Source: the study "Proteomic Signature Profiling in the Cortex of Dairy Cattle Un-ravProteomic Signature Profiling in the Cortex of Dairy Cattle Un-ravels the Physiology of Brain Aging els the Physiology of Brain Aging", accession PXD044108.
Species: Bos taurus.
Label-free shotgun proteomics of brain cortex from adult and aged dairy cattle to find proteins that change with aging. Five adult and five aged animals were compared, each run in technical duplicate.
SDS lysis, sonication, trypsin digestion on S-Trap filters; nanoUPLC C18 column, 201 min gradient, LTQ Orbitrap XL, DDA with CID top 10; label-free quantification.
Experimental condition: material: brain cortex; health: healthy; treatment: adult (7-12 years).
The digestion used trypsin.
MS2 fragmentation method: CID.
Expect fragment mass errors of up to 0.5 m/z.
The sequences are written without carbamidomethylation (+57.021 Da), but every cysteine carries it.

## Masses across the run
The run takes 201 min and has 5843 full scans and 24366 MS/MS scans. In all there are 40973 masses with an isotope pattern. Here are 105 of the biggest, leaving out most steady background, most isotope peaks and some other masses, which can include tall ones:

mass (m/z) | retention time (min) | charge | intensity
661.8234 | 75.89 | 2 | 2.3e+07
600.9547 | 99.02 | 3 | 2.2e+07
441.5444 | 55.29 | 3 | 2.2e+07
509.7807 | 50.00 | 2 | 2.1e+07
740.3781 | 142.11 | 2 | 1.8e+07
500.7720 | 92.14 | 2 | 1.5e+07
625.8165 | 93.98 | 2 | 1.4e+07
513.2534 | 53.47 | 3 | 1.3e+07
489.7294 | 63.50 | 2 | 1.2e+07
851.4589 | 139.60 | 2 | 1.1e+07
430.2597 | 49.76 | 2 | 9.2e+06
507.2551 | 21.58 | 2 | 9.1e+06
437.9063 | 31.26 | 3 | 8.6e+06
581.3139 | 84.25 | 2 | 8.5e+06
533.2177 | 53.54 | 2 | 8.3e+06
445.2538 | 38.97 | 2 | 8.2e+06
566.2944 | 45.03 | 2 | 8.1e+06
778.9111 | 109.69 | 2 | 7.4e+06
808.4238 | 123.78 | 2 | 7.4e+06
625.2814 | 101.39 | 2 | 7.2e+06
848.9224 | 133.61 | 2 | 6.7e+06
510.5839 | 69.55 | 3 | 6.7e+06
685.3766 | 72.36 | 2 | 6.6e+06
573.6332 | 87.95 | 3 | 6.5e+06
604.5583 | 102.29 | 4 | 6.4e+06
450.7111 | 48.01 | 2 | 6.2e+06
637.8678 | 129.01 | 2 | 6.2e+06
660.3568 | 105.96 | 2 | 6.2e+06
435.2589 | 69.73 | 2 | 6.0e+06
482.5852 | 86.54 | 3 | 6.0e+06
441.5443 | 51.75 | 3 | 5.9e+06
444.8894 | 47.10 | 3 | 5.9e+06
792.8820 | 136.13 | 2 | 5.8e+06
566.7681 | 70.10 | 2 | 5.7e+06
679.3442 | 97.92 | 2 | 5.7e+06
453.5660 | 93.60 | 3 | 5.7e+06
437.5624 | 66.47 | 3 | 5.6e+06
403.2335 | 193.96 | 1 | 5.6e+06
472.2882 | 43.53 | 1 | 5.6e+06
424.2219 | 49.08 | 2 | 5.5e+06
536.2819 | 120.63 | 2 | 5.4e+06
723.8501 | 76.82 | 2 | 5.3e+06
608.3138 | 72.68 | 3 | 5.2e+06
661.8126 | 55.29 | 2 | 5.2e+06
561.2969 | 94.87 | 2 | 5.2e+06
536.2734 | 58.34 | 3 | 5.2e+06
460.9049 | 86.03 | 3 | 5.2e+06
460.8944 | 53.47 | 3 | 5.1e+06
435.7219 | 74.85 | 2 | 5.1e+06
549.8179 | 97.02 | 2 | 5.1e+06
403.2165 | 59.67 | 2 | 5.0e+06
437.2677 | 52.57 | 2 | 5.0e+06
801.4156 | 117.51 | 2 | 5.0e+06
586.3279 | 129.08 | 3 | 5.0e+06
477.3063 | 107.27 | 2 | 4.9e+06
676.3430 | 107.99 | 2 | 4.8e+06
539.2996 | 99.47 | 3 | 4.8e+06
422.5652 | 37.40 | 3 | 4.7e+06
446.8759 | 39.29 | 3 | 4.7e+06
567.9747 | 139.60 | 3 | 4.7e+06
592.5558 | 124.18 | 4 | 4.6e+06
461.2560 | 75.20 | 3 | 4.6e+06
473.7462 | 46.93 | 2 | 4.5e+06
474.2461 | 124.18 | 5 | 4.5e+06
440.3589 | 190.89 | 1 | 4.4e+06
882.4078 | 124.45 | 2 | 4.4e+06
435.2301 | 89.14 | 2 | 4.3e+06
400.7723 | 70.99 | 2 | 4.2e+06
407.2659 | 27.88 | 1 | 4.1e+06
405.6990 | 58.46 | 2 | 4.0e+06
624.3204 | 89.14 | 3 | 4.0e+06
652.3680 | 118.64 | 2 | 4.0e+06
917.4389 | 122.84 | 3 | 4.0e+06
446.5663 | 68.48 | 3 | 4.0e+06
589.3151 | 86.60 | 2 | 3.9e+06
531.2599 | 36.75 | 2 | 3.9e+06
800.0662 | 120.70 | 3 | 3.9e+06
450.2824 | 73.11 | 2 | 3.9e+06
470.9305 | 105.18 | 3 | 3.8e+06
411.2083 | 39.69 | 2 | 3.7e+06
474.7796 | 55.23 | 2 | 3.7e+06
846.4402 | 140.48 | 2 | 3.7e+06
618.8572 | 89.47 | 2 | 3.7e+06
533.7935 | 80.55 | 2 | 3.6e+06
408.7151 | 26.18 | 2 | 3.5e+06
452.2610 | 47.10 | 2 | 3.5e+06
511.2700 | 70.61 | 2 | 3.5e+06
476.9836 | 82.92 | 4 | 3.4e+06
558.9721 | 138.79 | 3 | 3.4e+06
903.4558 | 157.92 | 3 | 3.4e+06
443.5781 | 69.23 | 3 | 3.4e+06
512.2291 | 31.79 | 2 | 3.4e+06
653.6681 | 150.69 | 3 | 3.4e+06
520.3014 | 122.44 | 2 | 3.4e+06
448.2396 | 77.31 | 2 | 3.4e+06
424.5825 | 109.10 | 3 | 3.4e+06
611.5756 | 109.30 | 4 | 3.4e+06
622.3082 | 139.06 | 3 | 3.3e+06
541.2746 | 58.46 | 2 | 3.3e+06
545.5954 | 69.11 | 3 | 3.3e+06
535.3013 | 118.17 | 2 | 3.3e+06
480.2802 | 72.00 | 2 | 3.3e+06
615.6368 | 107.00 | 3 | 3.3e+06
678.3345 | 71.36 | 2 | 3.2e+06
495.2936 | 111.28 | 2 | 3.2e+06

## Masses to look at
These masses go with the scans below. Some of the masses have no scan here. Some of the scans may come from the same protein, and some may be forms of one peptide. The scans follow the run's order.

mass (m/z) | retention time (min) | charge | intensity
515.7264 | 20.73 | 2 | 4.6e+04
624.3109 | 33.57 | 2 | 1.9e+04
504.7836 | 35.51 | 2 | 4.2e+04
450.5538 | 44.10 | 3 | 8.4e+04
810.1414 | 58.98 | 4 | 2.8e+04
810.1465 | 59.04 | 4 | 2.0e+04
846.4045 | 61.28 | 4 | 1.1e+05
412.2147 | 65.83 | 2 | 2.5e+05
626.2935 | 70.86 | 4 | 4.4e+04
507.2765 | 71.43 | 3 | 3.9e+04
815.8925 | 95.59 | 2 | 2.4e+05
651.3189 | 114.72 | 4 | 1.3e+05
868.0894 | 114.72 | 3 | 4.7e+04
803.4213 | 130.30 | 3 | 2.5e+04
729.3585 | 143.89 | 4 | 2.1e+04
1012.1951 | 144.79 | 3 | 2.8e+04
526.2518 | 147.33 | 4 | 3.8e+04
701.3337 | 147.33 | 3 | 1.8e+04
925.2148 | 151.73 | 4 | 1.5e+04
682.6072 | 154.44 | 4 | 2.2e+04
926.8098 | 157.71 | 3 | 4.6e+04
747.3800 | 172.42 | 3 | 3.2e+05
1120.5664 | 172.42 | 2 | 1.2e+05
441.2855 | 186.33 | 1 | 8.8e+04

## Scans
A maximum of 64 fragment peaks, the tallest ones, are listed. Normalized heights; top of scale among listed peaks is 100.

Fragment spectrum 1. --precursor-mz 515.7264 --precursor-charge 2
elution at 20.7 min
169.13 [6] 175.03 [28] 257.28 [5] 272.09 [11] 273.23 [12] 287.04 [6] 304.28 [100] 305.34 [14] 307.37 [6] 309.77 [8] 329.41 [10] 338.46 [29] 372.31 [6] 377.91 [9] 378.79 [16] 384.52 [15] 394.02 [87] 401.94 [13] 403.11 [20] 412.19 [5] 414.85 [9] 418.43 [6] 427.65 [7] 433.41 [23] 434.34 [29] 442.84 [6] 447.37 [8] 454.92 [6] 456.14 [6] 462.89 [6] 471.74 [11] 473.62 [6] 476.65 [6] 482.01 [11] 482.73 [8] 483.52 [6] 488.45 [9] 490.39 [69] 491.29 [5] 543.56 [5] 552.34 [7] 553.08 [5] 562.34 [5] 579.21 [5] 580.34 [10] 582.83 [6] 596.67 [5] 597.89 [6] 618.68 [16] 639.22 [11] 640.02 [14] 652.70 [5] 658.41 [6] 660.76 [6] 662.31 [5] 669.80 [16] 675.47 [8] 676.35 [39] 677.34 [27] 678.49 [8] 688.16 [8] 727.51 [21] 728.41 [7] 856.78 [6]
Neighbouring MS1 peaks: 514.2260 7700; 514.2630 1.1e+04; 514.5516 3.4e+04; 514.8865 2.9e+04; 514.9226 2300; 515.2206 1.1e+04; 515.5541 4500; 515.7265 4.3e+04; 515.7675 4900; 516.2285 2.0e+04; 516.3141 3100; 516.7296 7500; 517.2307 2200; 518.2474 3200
Matched peaks:
* 304.28 = y2 +ER
* 433.41 = y3 +E
* 490.39 = y4 +G
* 618.68 = y5 +K
* 309.77 = y5 2+
* 675.47 = y6 +G
* 403.11 = y7 2+ +E
* 727.51 = b7
* 658.41 = y6-NH3
* 394.02 = y7-H2O 2+
* 580.34 = b6-H2O
* 338.46 = y6 2+ or b3-H2O
* 491.29 = y4 isotope
* 728.41 = b7 isotope
First choice: [Gln->pyro-Glu]-QDEGKGEER (confident)

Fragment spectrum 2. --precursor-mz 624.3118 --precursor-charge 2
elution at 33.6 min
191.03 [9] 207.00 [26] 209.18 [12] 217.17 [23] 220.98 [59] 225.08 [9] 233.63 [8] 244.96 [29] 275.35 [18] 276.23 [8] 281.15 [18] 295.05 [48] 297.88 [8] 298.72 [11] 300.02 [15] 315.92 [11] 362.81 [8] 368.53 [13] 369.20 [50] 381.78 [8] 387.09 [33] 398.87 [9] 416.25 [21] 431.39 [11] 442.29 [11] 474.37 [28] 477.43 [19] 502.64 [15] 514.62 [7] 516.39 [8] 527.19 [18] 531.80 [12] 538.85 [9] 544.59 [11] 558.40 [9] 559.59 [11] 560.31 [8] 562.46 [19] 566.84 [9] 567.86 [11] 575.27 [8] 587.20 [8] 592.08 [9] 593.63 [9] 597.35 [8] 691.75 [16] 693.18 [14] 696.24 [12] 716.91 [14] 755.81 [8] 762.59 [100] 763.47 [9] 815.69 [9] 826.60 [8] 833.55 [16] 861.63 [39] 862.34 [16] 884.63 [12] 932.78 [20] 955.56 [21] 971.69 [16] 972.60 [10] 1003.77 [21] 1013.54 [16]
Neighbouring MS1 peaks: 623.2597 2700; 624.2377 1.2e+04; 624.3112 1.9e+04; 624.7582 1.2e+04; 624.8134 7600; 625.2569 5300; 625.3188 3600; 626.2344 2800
Matched peaks:
* 275.35 = y2 +KK
* 562.46 = y5 +GTE
* 762.59 = y7 +AE
* 861.63 = y8 +V
* 431.39 = y8 2+
* 932.78 = y9 +A
* 1003.77 = y10 +A
* 502.64 = y10 2+
* 387.09 = b4
* 369.20 = b4-H2O
* 826.60 = b9-H2O
* 955.56 = b10-H2O
* 217.17 = a2
* 763.47 = y7 isotope
First choice: DEAAVAEGTEKK (confident)

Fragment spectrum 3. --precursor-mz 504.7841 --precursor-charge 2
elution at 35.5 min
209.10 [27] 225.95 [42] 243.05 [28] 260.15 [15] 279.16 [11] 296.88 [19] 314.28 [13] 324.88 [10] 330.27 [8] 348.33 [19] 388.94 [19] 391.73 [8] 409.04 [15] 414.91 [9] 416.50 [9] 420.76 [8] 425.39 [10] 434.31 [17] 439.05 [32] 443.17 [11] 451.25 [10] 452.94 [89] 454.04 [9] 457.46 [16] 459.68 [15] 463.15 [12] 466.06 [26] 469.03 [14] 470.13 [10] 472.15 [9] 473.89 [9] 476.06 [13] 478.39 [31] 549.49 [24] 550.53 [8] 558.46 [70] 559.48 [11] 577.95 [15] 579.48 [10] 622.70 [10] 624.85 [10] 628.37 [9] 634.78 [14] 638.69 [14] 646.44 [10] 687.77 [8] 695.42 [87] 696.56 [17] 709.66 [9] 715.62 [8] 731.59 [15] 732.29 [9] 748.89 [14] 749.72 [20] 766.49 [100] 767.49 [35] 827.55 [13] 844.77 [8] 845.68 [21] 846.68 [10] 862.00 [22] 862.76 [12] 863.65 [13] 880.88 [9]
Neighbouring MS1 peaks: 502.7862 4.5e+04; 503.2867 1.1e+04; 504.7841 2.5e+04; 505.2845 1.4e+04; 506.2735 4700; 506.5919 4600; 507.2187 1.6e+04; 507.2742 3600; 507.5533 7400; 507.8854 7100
Matched peaks:
* 260.15 = y2 +LK
* 558.46 = y5 +GQL
* 695.42 = y6 +H
* 348.33 = y6 2+
* 766.49 = y7 +A
* 243.05 = b2 +NQ
* 314.28 = b3 +A
* 451.25 = b4 +H
* 732.29 = b7-NH3
* 225.95 = b2-NH3 or b4 2+
* 559.48 = y5 isotope
* 696.56 = y6 isotope
* 767.49 = y7 isotope
First choice: NQAHGQLLK (confident)

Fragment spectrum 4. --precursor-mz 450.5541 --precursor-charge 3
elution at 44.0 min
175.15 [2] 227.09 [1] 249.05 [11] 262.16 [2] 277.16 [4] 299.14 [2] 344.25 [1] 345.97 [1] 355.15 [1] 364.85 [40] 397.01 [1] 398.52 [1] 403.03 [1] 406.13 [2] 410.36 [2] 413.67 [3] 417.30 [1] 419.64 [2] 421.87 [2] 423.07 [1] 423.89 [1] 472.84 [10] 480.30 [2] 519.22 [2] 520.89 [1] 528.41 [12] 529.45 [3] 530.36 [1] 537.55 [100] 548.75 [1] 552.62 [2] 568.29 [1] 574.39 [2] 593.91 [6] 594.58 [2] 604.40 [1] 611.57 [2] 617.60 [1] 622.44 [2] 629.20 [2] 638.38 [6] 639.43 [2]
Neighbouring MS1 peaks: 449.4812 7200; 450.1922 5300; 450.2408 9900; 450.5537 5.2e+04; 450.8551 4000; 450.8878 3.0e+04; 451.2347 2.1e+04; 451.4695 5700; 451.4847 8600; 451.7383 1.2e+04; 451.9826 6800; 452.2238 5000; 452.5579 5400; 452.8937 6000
Matched peaks:
* 364.85 = y6 2+
* 472.84 = y8 2+ +TD
* 537.55 = y9 2+ +E
* 593.91 = y10 2+ +I
* 277.16 = b2 +YI
* 406.13 = b3 +E
* 528.41 = y9-H2O 2+
* 249.05 = a2
First choice: YIETDPANRDR (probable); alternatively EFLFNM[Oxidation]YLTR (unlikely)

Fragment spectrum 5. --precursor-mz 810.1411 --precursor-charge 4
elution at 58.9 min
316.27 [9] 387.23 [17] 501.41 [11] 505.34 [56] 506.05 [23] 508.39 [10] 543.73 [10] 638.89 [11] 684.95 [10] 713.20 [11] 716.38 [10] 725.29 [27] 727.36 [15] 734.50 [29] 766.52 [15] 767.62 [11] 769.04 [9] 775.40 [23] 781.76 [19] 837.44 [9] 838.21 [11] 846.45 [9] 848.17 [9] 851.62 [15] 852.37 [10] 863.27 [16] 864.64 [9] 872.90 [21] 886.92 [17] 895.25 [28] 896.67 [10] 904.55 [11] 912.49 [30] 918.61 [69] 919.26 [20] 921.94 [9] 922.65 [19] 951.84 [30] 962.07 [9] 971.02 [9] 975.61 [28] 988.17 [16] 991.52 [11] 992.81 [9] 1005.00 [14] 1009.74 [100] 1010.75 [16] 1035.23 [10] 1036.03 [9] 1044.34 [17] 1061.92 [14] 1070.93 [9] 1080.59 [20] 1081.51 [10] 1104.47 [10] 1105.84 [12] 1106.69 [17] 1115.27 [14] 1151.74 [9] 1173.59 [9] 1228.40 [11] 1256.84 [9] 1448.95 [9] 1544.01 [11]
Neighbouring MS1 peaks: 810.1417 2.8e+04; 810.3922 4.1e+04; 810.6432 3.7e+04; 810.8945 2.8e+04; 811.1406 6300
Matched peaks:
* 727.36 = y6
* 912.49 = y9 +GAG
* 1009.74 = y10 +P
* 505.34 = y10 2+
* 1080.59 = y11 +A
* 1151.74 = y12 +A
* 1448.95 = y15 +PAE
* 775.40 = y16 2+ +T
* 1005.00 = y21 2+
* 713.20 = y22 3+ +K
* 851.62 = y26 3+
* 918.61 = y28 3+ +AE
* 316.27 = b3 +DEA
* 387.23 = b4 +A
* 1044.34 = b21 2+
* 1115.27 = b23 2+ +AA
* 837.44 = y8-H2O
* 991.52 = y10-H2O
* 1035.23 = b21-H2O 2+
* 725.29 = b8-H2O or y15 2+
* 766.52 = y7-H2O or y16-H2O 2+
* 1010.75 = y10 isotope
* 1081.51 = y11 isotope
First choice: DEAAVAEGTEKKEGEGSTPAEAAPGAGPKPEEK (probable)

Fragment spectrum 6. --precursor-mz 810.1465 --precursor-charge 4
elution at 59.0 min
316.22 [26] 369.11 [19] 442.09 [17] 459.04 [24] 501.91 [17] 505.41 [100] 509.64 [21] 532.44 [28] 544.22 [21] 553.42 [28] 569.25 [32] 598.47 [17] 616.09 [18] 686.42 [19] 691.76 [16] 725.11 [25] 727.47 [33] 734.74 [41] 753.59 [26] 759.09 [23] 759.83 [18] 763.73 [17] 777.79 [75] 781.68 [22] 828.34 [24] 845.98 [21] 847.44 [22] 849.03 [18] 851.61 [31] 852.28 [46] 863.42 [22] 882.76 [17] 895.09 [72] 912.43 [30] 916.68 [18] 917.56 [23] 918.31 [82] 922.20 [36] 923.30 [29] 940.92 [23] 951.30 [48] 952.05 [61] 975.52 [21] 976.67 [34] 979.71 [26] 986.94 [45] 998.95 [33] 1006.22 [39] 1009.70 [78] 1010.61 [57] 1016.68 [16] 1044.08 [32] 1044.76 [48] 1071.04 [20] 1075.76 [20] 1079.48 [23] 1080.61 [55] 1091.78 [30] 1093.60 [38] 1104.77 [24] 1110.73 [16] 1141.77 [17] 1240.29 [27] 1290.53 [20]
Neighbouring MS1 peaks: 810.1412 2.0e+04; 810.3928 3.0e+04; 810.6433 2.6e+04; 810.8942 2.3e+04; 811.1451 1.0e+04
The same precursor as scan 5 and at about the same time. Shared peaks include that scan's b21 2+, y6, y9, y10, y10 2+, y11, y26 3+ and y28 3+.
Matched peaks:
* 727.47 = y6
* 912.43 = y9 +GAG
* 1009.70 = y10 +P
* 505.41 = y10 2+
* 1080.61 = y11 +A
* 725.11 = y15 2+
* 847.44 = y18 2+ +GST
* 940.92 = y20 2+ +GE
* 851.61 = y26 3+
* 918.31 = y28 3+ +AE
* 951.30 = y29 3+ +V
* 998.95 = y31 3+ +AA
* 316.22 = b3 +DEA
* 686.42 = b7
* 979.71 = b20 2+
* 1044.08 = b21 2+ +E
* 1079.48 = b22 2+ +A
* 369.11 = b4-H2O
* 1010.61 = y10 isotope
First choice: DEAAVAEGTEKKEGEGSTPAEAAPGAGPKPEEK (probable)

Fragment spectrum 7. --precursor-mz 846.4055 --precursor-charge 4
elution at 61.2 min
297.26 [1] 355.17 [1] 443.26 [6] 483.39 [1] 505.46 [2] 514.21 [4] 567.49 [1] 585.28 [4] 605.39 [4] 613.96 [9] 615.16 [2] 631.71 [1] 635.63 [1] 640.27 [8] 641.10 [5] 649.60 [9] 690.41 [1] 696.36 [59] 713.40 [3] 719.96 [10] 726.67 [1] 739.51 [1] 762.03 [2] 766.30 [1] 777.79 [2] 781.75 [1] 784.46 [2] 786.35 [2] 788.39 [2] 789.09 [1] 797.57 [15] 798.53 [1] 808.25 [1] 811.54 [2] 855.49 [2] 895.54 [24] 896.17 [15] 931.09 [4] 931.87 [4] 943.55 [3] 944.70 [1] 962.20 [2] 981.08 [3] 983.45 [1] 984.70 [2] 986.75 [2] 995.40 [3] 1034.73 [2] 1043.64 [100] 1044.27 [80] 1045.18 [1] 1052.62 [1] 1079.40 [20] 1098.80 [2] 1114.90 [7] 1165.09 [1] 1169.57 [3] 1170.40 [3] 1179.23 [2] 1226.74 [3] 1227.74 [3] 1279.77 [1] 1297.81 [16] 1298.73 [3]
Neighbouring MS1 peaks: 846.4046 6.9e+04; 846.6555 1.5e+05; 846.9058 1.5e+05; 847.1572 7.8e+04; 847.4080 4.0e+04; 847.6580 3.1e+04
Matched peaks:
* 811.54 = y16 2+
* 895.54 = y18 2+ +PA
* 931.09 = y19 2+ +A
* 995.40 = y20 2+ +Q
* 1043.64 = y21 2+ +P
* 696.36 = y21 3+
* 1079.40 = y22 2+ +A
* 1114.90 = y23 2+ +A
* 981.08 = y30 3+
* 443.26 = b5
* 1226.74 = b13
* 613.96 = b13 2+
* 1297.81 = b14 +A
* 649.60 = b14 2+
* 762.03 = b16 2+ +PQ
* 797.57 = b9 or b17 2+
* 1227.74 = b13 isotope
* 1298.73 = b14 isotope
First choice: KGEGAPDAATEQAAPQAPAPSEEKAGSAETESATK (probable)

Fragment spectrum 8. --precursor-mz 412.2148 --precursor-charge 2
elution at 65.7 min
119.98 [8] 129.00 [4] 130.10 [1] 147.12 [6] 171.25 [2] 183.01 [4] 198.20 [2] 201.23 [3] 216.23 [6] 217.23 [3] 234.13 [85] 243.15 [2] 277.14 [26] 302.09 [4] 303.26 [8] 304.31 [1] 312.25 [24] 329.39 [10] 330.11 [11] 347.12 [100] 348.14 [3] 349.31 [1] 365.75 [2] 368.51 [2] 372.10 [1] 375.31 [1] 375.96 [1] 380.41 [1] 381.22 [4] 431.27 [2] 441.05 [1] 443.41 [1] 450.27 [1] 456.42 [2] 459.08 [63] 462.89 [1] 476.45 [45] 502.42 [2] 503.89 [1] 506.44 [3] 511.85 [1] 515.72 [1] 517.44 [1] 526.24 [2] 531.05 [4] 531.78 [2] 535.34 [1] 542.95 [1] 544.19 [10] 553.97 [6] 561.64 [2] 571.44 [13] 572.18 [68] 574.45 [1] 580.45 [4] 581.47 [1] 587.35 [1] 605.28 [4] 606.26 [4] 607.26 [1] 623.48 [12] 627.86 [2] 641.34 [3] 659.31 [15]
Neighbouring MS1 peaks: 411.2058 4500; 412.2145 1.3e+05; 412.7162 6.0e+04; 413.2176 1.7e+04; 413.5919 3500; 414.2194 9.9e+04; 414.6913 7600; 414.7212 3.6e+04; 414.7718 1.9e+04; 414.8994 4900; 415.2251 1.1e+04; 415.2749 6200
Matched peaks:
* 147.12 = y1 +K
* 234.13 = y2 +S
* 347.12 = y3 +I
* 476.45 = y4 +E
* 623.48 = y5 +F
* 312.25 = y5 2+
* 201.23 = b2 +EA
* 216.23 = y2-H2O
* 605.28 = y5-H2O
* 606.26 = y5-NH3
* 303.26 = y5-H2O 2+
* 183.01 = b2-H2O
* 572.18 = b5-H2O
* 659.31 = b6-H2O
* 330.11 = b3-H2O or y3-NH3
* 119.98 = imm(F)
* 607.26 = y5-NH3 isotope
First choice: EAFEISK (probable)

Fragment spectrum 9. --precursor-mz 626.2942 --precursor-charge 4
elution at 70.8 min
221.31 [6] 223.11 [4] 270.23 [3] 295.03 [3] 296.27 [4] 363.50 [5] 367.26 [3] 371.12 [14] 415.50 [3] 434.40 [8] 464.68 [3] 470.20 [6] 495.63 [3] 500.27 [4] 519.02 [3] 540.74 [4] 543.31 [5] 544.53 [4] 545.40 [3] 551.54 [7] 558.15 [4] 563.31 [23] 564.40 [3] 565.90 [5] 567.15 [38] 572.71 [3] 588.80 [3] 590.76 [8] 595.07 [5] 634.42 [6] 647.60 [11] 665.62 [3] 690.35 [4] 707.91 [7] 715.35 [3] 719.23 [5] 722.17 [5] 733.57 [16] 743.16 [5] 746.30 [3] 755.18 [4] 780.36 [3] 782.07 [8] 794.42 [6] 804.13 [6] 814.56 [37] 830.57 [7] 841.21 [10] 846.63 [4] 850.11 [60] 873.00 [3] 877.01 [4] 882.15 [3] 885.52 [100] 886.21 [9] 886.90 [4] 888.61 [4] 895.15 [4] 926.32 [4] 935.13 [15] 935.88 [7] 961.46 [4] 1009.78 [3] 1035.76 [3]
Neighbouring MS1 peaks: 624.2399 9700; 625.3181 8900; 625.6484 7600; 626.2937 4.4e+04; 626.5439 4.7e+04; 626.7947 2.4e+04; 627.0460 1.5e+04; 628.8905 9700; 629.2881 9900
Matched peaks:
* 434.40 = y4
* 563.31 = y5 +E
* 634.42 = y6 +A
* 733.57 = y7 +V
* 782.07 = y15 2+
* 846.63 = y16 2+ +E
* 882.15 = y17 2+ +A
* 371.12 = b8 2+
* 814.56 = b16 2+
* 850.11 = b17 2+ +A
* 567.15 = b17 3+
* 885.52 = b18 2+ +A
* 935.13 = b19 2+ +V
* 647.60 = b20 3+ +A
* 841.21 = b17-H2O 2+
* 564.40 = y5 isotope
First choice: KGDAPAAEAEAN[Deamidated]EKDEAAVAEGTEK (probable)

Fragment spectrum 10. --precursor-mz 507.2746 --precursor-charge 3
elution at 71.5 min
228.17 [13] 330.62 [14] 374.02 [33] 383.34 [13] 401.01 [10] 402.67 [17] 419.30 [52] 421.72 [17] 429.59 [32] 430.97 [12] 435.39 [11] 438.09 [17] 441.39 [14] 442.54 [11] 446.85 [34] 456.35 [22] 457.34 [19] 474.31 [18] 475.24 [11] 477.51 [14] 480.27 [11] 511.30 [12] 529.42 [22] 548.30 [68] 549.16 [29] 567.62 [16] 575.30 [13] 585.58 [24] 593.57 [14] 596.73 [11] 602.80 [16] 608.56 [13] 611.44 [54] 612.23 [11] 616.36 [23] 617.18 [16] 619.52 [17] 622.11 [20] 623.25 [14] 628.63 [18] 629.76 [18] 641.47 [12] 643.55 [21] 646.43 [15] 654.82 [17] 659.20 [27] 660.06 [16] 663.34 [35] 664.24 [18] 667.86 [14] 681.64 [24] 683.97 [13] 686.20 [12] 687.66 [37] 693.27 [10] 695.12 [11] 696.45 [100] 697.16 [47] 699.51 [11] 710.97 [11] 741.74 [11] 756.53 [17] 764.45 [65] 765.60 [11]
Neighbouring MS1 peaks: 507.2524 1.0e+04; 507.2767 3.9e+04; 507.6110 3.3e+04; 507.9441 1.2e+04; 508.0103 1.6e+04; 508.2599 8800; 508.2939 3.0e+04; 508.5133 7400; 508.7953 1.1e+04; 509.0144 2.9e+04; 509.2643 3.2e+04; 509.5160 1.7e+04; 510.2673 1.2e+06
Matched peaks:
* 419.30 = y3 +FPR
* 548.30 = y4 +E
* 663.34 = y5 +D
* 764.45 = y6 +T
* 446.85 = y7 2+ +K
* 611.44 = y10 2+ +TEV
* 667.86 = y11 2+ +L
* 696.45 = y12 2+ +G
* 529.42 = b5
* 756.53 = b7 +VK
* 429.59 = b8 2+ +T
* 549.16 = y4 isotope
* 664.24 = y5 isotope
* 765.60 = y6 isotope
First choice: KGLTEVKTDEFPR (confident)

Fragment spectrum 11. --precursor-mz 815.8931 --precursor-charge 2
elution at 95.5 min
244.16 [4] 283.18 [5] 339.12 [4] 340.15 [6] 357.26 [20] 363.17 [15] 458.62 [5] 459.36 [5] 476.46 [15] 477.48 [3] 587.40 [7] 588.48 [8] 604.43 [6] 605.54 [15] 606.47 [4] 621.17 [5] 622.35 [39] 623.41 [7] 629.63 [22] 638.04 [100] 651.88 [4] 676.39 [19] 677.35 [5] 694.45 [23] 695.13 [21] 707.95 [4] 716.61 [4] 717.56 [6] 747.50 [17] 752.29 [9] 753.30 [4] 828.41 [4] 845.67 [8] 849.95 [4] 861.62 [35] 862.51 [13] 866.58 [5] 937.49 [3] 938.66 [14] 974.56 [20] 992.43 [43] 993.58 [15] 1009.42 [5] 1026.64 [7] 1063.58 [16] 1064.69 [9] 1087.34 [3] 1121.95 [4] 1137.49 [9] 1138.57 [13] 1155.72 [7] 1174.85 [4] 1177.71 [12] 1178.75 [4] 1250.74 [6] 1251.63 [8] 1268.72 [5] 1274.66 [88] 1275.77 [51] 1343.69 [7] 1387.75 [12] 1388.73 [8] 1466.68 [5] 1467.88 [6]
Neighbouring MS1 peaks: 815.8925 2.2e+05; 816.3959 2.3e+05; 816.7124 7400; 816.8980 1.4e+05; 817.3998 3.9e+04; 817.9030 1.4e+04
Matched peaks:
* 363.17 = y3 +TDK
* 476.46 = y4 +I
* 605.54 = y5 +E
* 676.39 = y6 +A
* 747.50 = y7 +A
* 861.62 = y8 +N
* 992.43 = y9 +M
* 1063.58 = y10 +A
* 1177.71 = y11 +N
* 1274.66 = y12 +P
* 638.04 = y12 2+
* 1387.75 = y13 +L
* 694.45 = y13 2+
* 357.26 = b3 +QDL
* 1026.64 = b10
* 1155.72 = b11 +E
* 1268.72 = b12 +I
* 459.36 = y4-NH3
* 587.40 = y5-H2O
* 588.48 = y5-NH3
* 974.56 = y9-H2O
* 339.12 = b3-H2O
* 340.15 = b3-NH3
* 622.35 = b6-NH3
* 866.58 = b8-H2O
* 937.49 = b9-H2O
* 938.66 = b9-NH3
* 1009.42 = b10-NH3
* 1137.49 = b11-H2O
* 1138.57 = b11-NH3
* 1250.74 = b12-H2O
* 1251.63 = b12-NH3
* 1466.68 = b14-H2O
* 1467.88 = b14-NH3
* 752.29 = b7-H2O or y14 2+
* 477.48 = y4 isotope
* 606.47 = y5 isotope
* 623.41 = b6-NH3 isotope
* 677.35 = y6 isotope
* 862.51 = y8 isotope
* 993.58 = y9 isotope
* 1064.69 = y10 isotope
* 1178.75 = y11 isotope
* 1275.77 = y12 isotope
* 1388.73 = y13 isotope
First choice: QDLPNAMNAAEITDK (confident)

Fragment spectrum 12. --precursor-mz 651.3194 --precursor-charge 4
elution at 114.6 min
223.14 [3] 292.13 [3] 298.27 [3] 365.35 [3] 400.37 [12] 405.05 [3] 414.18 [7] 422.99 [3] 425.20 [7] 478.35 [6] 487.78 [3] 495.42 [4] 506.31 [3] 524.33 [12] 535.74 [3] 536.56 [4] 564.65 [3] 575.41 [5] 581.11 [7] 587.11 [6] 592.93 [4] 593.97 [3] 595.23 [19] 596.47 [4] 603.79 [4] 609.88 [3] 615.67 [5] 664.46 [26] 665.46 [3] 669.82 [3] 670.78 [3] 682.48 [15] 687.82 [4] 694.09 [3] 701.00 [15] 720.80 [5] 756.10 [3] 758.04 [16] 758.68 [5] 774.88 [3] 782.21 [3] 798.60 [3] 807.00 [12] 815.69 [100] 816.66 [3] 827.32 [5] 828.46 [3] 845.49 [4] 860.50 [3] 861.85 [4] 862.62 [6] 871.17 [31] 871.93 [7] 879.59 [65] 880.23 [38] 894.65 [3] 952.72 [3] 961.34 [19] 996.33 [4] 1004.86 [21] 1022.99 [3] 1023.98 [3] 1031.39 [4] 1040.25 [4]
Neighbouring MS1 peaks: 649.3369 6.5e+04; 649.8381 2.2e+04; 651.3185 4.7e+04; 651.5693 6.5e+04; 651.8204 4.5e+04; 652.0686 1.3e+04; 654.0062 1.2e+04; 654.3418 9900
Matched peaks:
* 860.50 = y7
* 701.00 = y12 2+
* 758.04 = y13 2+ +N
* 815.69 = y14 2+ +D
* 879.59 = y15 2+ +Q
* 961.34 = y16 2+ +Y
* 1004.86 = y17 2+ +S
* 1040.25 = y18 2+ +A
* 425.20 = b4
* 524.33 = b5 +V
* 595.23 = b6 +A
* 682.48 = b7 +S
* 845.49 = b8 +Y
* 506.31 = b5-H2O
First choice: HSAEVASYQDNIGQLENDLRNTK (confident)

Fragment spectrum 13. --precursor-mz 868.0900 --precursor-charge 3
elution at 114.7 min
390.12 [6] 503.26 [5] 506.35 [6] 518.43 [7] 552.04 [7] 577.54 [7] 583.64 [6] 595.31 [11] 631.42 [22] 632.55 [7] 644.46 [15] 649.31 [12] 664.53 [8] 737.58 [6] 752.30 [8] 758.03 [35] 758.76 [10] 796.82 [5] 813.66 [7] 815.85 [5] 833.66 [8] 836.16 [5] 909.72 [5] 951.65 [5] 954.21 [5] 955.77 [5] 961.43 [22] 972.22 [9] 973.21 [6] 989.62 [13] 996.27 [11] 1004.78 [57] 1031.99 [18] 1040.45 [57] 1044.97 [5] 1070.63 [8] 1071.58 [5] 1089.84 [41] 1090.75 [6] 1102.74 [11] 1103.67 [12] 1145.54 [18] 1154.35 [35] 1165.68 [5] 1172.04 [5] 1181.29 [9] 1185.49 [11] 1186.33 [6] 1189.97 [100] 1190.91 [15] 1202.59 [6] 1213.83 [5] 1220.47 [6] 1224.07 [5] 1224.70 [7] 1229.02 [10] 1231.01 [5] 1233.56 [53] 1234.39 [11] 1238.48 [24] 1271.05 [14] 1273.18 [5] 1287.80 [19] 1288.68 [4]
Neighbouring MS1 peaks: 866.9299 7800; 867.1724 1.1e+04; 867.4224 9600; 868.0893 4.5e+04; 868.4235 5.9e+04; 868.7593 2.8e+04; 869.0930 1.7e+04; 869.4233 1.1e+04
The same neutral mass as scan 12, in a different charge state and at about the same time. The peaks in common include scan 12's b6, y13 2+, y16 2+, y17 2+ and y18 2+.
Matched peaks:
* 518.43 = y4
* 631.42 = y5 +L
* 989.62 = y8 +END
* 1102.74 = y9 +L
* 552.04 = y9 2+
* 1287.80 = y11 +GQ
* 644.46 = y11 2+
* 758.03 = y13 2+ +NI
* 961.43 = y16 2+ +YQD
* 1004.78 = y17 2+ +S
* 1040.45 = y18 2+ +A
* 1089.84 = y19 2+ +V
* 1154.35 = y20 2+ +E
* 1189.97 = y21 2+ +A
* 1233.56 = y22 2+ +S
* 595.31 = b6
* 1202.59 = b11
* 1229.02 = b22 2+
* 506.35 = b5-H2O
* 1070.63 = b10-H2O
* 649.31 = b12-H2O 2+
* 632.55 = y5 isotope
* 1288.68 = y11 isotope
First choice: HSAEVASYQDNIGQLENDLRNTK (confident)

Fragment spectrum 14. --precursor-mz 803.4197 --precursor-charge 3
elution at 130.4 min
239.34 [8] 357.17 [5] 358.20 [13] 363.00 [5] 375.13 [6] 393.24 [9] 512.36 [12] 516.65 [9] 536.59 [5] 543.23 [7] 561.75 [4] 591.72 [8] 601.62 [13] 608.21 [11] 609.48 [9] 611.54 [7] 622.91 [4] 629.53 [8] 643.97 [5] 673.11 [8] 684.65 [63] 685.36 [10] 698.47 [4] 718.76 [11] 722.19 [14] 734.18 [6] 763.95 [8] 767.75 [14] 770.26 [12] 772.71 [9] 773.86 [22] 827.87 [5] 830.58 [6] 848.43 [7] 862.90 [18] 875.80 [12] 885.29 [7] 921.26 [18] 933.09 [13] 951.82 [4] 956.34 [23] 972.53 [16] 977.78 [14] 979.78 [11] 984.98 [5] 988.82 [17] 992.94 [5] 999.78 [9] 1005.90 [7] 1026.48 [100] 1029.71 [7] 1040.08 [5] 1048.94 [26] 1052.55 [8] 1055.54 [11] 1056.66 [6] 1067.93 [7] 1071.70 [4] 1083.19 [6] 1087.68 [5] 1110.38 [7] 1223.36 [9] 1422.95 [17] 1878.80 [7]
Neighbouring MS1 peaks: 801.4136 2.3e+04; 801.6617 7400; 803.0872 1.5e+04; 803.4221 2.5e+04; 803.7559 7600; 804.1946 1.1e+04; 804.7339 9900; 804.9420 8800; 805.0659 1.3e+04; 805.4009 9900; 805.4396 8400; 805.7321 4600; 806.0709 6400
Matched peaks:
* 375.13 = y3 +SLR
* 512.36 = y4 +H
* 921.26 = y17 2+
* 977.78 = y18 2+ +N
* 1026.48 = y19 2+ +P
* 684.65 = y19 3+
* 1083.19 = y20 2+ +L
* 770.26 = b7
* 885.29 = b8 +N[Deamidated]
* 956.34 = b9 +A
* 358.20 = y3-NH3
* 608.21 = y5-NH3
* 734.18 = b14-H2O 2+
* 1878.80 = b18-H2O
First choice: QDLPNAMN[Deamidated]AAEITDKLGLHSLR (likely); alternatively QDLPN[Deamidated]AMNAAEITDKLGLHSLR (unlikely)

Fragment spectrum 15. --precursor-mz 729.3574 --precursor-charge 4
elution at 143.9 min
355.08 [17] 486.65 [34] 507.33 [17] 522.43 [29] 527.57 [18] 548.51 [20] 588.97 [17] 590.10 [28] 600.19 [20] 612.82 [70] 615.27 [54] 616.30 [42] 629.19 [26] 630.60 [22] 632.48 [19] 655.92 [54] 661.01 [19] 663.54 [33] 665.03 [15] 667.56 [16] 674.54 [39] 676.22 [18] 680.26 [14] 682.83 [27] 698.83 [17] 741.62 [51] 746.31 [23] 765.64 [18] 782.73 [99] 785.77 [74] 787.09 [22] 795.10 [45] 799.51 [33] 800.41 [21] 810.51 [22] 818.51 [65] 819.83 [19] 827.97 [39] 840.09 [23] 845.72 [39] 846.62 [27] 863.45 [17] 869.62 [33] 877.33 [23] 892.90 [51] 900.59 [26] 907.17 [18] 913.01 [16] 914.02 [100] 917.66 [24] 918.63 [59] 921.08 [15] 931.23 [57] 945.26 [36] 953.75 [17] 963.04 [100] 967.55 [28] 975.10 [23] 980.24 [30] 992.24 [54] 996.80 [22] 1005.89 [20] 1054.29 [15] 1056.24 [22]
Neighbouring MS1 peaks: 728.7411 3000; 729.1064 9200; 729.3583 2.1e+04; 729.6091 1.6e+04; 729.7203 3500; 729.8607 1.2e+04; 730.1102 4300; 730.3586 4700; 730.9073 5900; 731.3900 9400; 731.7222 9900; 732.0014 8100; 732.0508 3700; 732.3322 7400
Matched peaks:
* 818.51 = y7
* 795.10 = y14 2+
* 845.72 = y15 2+ +T
* 1054.29 = b9
* 612.82 = b11 2+ +GL
* 663.54 = b12 2+ +T
* 741.62 = b14 2+ +GV
* 918.63 = b17 2+ +PEQ
* 992.24 = b18 2+ +F
First choice: AIHIALDCCGLTGVPEQFLTDTCPPK picked at isotope +1 (probable)

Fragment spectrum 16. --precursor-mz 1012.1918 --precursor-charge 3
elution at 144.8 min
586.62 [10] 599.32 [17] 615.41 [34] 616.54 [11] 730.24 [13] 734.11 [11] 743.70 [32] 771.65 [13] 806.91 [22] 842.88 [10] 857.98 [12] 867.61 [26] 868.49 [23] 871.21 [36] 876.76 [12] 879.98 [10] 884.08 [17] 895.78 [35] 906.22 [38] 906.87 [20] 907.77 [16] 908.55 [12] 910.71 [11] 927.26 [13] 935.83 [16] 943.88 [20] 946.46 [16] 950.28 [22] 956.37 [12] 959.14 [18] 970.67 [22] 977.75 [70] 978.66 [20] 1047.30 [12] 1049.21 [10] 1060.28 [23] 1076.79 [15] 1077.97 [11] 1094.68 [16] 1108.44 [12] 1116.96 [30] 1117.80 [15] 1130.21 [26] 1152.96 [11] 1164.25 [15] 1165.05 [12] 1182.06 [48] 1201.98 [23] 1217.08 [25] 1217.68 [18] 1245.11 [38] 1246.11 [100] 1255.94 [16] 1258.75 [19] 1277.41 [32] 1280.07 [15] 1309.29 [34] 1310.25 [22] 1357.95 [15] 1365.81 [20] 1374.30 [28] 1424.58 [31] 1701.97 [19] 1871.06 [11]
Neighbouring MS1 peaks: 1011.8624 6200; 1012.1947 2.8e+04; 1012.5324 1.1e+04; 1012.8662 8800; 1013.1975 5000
Matched peaks:
* 615.41 = y6
* 977.75 = y9 +AYK
* 1076.79 = y10 +V
* 1116.96 = y20 2+
* 1182.06 = y21 2+ +E
* 1217.08 = y22 2+ +A
* 1246.11 = y23 2+ +G
* 1374.30 = y25 2+ +EQ
* 1424.58 = y26 2+ +T
* 879.98 = b16 2+
* 871.21 = b16-H2O 2+
* 1357.95 = b25-H2O 2+
* 743.70 = y7 or y14-H2O 2+
* 1258.75 = y12-H2O or b23-H2O 2+
* 616.54 = y6 isotope
* 978.66 = y9 isotope
* 1077.97 = y10 isotope
First choice: SVTEQGAELSN[Deamidated]EERNLLSVAYKNVVGAR (possible); alternatively SVTEQ[Deamidated]GAELSNEERNLLSVAYKNVVGAR (unlikely); alternatively SVTEQGAELSNEERNLLSVAYKN[Deamidated]VVGAR (unlikely); alternatively SVTEQGAELSNEERN[Deamidated]LLSVAYKNVVGAR (unlikely)

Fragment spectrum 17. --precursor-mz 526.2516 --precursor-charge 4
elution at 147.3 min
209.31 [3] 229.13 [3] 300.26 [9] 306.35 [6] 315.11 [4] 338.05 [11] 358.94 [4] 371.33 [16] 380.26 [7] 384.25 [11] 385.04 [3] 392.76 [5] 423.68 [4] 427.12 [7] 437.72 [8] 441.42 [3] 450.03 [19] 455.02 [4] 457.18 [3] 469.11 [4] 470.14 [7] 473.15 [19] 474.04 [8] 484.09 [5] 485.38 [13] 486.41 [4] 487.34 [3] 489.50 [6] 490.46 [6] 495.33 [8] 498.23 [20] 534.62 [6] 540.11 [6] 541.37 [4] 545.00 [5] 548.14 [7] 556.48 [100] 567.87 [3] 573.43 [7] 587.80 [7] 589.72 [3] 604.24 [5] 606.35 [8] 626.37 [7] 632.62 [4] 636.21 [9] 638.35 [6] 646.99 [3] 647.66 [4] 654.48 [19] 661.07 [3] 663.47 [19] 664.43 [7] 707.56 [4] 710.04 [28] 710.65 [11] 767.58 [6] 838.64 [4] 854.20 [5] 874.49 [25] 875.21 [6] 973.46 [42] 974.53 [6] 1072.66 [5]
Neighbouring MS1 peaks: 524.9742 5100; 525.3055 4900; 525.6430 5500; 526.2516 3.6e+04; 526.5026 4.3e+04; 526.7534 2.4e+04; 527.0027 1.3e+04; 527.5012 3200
Matched peaks:
* 427.12 = y3 +HDR
* 541.37 = y4 +N
* 654.48 = y5 +L
* 767.58 = y6 +L
* 384.25 = y6 2+
* 450.03 = y7 2+ +M
* 556.48 = y9 2+ +VN
* 371.33 = y9 3+
* 663.47 = y11 2+ +DV
* 485.38 = y12 3+ +K
* 838.64 = b14 2+
* 636.21 = y5-H2O
* 874.49 = b7-H2O
* 973.46 = b8-H2O
* 498.23 = y8-NH3 2+ or y8-H2O 2+
* 974.53 = b8-H2O isotope
First choice: EPDCFKDVVNMLLNHDR (confident)

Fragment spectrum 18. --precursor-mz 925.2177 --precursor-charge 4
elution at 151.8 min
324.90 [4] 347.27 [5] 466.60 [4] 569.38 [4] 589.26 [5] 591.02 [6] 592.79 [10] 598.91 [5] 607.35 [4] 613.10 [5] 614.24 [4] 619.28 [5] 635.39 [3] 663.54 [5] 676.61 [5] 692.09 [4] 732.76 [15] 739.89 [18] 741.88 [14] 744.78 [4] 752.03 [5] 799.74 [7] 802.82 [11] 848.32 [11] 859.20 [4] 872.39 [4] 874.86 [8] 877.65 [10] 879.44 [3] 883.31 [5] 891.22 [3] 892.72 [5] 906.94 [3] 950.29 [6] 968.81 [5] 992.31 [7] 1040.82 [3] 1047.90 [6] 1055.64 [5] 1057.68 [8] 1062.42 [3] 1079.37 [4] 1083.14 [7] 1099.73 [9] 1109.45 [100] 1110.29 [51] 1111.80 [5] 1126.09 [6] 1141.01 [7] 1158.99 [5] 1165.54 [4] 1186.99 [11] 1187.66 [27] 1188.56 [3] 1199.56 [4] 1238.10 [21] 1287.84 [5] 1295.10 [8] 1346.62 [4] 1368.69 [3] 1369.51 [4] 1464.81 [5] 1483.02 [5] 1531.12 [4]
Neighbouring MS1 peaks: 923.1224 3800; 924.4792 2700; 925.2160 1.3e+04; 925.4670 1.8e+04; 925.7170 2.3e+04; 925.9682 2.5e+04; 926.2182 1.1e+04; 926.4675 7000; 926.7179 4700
Matched peaks:
* 347.27 = y3 +SLK
* 1109.45 = y19 2+
* 739.89 = y19 3+
* 1186.99 = y21 2+ +GV
* 1238.10 = y22 2+ +T
* 619.28 = b6
* 1099.73 = b20 2+
* 1287.84 = b23 2+ +DTC
* 1368.69 = y12-NH3
* 1369.51 = y12-NH3 isotope
First choice: AIHIALDCCGLTGVPEQ[Deamidated]FLTDTCPPKNLIDSLK (possible); alternatively AIHIALDCCGLTGVPEQFLTDTCPPKN[Deamidated]LIDSLK (unlikely)

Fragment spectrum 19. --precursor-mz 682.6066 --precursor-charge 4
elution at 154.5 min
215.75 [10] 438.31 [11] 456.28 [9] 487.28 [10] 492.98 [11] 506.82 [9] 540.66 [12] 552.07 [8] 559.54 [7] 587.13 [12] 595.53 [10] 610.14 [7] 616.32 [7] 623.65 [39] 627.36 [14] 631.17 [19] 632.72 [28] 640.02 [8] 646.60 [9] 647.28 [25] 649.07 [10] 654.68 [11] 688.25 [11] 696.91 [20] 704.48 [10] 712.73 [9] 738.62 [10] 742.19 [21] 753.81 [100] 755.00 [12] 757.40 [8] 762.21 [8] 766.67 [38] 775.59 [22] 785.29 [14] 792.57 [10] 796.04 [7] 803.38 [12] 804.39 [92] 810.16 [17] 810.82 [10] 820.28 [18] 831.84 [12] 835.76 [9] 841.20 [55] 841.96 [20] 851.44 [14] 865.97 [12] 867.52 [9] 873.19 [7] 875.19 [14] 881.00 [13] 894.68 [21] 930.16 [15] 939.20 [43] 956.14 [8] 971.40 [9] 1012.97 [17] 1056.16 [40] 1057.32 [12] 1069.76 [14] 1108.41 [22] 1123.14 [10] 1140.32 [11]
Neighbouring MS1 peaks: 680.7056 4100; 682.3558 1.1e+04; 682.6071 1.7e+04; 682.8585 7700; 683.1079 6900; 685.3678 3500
Matched peaks:
* 696.91 = y12 2+
* 753.81 = y13 2+ +L
* 810.16 = y14 2+ +I
* 939.20 = y16 2+ +EE
* 1012.97 = y17 2+ +F
* 1056.16 = y18 2+ +S
* 766.67 = y20 3+ +GE
* 804.39 = y21 3+ +I
* 487.28 = b5
* 616.32 = b6 +E
* 1108.41 = b10
* 803.38 = y7-H2O
First choice: TSQIGESFEEILEETVISTKKTEK picked at isotope +1 (probable)

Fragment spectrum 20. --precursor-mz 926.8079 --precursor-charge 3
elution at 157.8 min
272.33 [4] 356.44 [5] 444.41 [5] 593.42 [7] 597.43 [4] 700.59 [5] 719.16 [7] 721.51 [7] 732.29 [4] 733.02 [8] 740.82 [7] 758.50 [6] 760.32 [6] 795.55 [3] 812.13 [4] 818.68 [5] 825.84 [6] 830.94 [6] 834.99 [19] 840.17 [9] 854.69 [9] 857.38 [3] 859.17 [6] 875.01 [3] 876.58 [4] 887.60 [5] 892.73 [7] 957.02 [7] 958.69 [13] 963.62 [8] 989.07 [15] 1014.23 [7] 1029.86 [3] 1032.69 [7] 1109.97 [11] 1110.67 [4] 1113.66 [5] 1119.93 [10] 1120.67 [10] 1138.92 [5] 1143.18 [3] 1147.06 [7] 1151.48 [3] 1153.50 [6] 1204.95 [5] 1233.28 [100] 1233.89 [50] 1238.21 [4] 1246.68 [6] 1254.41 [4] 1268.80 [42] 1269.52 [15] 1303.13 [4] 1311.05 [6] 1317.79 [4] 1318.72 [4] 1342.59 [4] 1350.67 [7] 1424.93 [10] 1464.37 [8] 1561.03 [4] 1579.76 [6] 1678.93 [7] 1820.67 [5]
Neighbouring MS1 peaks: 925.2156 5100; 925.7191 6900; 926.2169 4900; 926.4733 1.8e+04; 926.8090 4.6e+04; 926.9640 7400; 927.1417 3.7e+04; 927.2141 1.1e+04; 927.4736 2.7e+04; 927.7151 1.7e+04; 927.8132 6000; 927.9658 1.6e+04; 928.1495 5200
Matched peaks:
* 887.60 = y8
* 444.41 = y8 2+
* 958.69 = y9 +A
* 1119.93 = y21 2+
* 1233.28 = y23 2+ +PE
* 1268.80 = y24 2+ +A
* 854.69 = b9
* 1342.59 = b13
* 700.59 = b14 2+ +G
* 818.68 = b16 2+ +HV
* 875.01 = b17 2+ +L
* 1147.06 = b23 2+
* 840.17 = y16-NH3 2+ or y24-H2O 3+
First choice: AAVAPEEVSEVIFGHVLAAGCGQNPVR picked at isotope +1 (probable)

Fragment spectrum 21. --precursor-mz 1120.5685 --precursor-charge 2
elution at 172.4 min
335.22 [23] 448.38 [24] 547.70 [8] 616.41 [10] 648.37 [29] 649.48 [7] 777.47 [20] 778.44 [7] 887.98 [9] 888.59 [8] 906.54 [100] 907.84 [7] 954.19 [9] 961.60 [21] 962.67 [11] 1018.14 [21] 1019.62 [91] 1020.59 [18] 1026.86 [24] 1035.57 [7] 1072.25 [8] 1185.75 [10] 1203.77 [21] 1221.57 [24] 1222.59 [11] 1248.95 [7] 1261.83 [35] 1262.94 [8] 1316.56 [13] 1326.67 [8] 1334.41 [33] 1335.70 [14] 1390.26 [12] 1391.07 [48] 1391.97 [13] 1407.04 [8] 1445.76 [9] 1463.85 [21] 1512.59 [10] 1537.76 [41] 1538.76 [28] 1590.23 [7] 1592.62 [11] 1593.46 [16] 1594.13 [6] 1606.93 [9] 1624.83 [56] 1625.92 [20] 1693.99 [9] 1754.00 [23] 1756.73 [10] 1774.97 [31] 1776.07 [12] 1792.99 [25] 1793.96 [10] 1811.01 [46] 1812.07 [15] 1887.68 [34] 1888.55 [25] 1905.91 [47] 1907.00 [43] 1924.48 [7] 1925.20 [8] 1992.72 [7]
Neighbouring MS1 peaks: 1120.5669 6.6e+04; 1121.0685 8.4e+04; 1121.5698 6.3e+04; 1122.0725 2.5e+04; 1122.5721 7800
Matched peaks:
* 335.22 = y3 +STK
* 448.38 = y4 +I
* 648.37 = y6 +TV
* 777.47 = y7 +E
* 906.54 = y8 +E
* 1019.62 = y9 +L
* 1261.83 = y11 +EI
* 1391.07 = y12 +E
* 1537.76 = y13 +F
* 1624.83 = y14 +S
* 1754.00 = y15 +E
* 1811.01 = y16 +G
* 1026.86 = y18 2+ +QI
* 616.41 = b6
* 1221.57 = b11
* 1334.41 = b12 +L
* 1463.85 = b13 +E
* 1592.62 = b14 +E
* 1693.99 = b15 +T
* 1792.99 = b16 +V
* 1905.91 = b17 +I
* 888.59 = y8-H2O
* 1606.93 = y14-H2O
* 961.60 = b9-H2O
* 1203.77 = b11-H2O
* 1316.56 = b12-H2O
* 1445.76 = b13-H2O
* 1774.97 = b16-H2O
* 649.48 = y6 isotope
* 778.44 = y7 isotope
* 962.67 = b9-H2O isotope
* 1020.59 = y9 isotope
* 1222.59 = b11 isotope
* 1262.94 = y11 isotope
* 1391.97 = y12 isotope
* 1538.76 = y13 isotope
* 1625.92 = y14 isotope
* 1776.07 = b16-H2O isotope
* 1793.96 = b16 isotope
* 1812.07 = y16 isotope
* 1907.00 = b17 isotope
First choice: TSQIGESFEEILEETVISTK (confident)

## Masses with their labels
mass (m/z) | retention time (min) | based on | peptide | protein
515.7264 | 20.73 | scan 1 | [Gln->pyro-Glu]-QDEGKGEER | GAP43
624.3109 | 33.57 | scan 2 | DEAAVAEGTEKK | GAP43
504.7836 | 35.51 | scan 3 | NQAHGQLLK | GPD1
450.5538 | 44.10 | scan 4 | YIETDPANRDR | GSN
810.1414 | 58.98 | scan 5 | DEAAVAEGTEKKEGEGSTPAEAAPGAGPKPEEK | GAP43
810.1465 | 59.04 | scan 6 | DEAAVAEGTEKKEGEGSTPAEAAPGAGPKPEEK | GAP43
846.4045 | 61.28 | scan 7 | KGEGAPDAATEQAAPQAPAPSEEKAGSAETESATK | GAP43
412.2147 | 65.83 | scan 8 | EAFEISK | YWHAZ (or a close relative)
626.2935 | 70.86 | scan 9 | KGDAPAAEAEAN[Deamidated]EKDEAAVAEGTEK | GAP43
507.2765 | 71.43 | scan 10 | KGLTEVKTDEFPR | ACAT2
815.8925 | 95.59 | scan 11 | QDLPNAMNAAEITDK | ARF1 (or a close relative)
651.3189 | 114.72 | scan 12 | HSAEVASYQDNIGQLENDLRNTK | INA
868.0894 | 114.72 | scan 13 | HSAEVASYQDNIGQLENDLRNTK | INA
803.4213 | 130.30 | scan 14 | QDLPNAMN[Deamidated]AAEITDKLGLHSLR (uncertain) | ARF1 (or a close relative), if the peptide is right
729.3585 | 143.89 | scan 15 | AIHIALDCCGLTGVPEQFLTDTCPPK picked at isotope +1 | CD9
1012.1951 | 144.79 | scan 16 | SVTEQGAELSN[Deamidated]EERNLLSVAYKNVVGAR (site uncertain) | YWHAZ
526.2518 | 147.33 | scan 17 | EPDCFKDVVNMLLNHDR | PYGB
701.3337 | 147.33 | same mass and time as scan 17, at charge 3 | EPDCFKDVVNMLLNHDR | PYGB
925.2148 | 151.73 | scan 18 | AIHIALDCCGLTGVPEQ[Deamidated]FLTDTCPPKNLIDSLK (uncertain) | CD9, if the peptide is right
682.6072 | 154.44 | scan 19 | TSQIGESFEEILEETVISTKKTEK picked at isotope +1 | INA
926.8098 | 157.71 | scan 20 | AAVAPEEVSEVIFGHVLAAGCGQNPVR picked at isotope +1 | ACAT2
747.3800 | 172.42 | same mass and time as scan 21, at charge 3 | TSQIGESFEEILEETVISTK | INA
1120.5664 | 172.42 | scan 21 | TSQIGESFEEILEETVISTK | INA
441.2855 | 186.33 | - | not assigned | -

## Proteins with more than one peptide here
- Scans 1, 2, 5, 6, 7 and 9: 5 peptides of Neuromodulin (GAP43, P06836). These scans cover residues 56-102, 115-149 and 227-235 of its 242 residues.
- Scans 8 and 16: 2 peptides of 14-3-3 protein zeta/delta (YWHAZ, P63103). These scans cover residues 28-55 and 151-157 of its 245 residues. 1 of the peptides could also come from a close relative.
- Scans 10 and 20: 2 peptides of Acetyl-CoA acetyltransferase 2 (ACAT2, Q17QI3). These scans cover residues 45-71 and 211-223 of its 397 residues.
- Scans 12, 13, 19 and 21: 3 peptides of Alpha-internexin (INA, Q08DH7). These scans cover residues 347-369 and 463-486 of its 499 residues.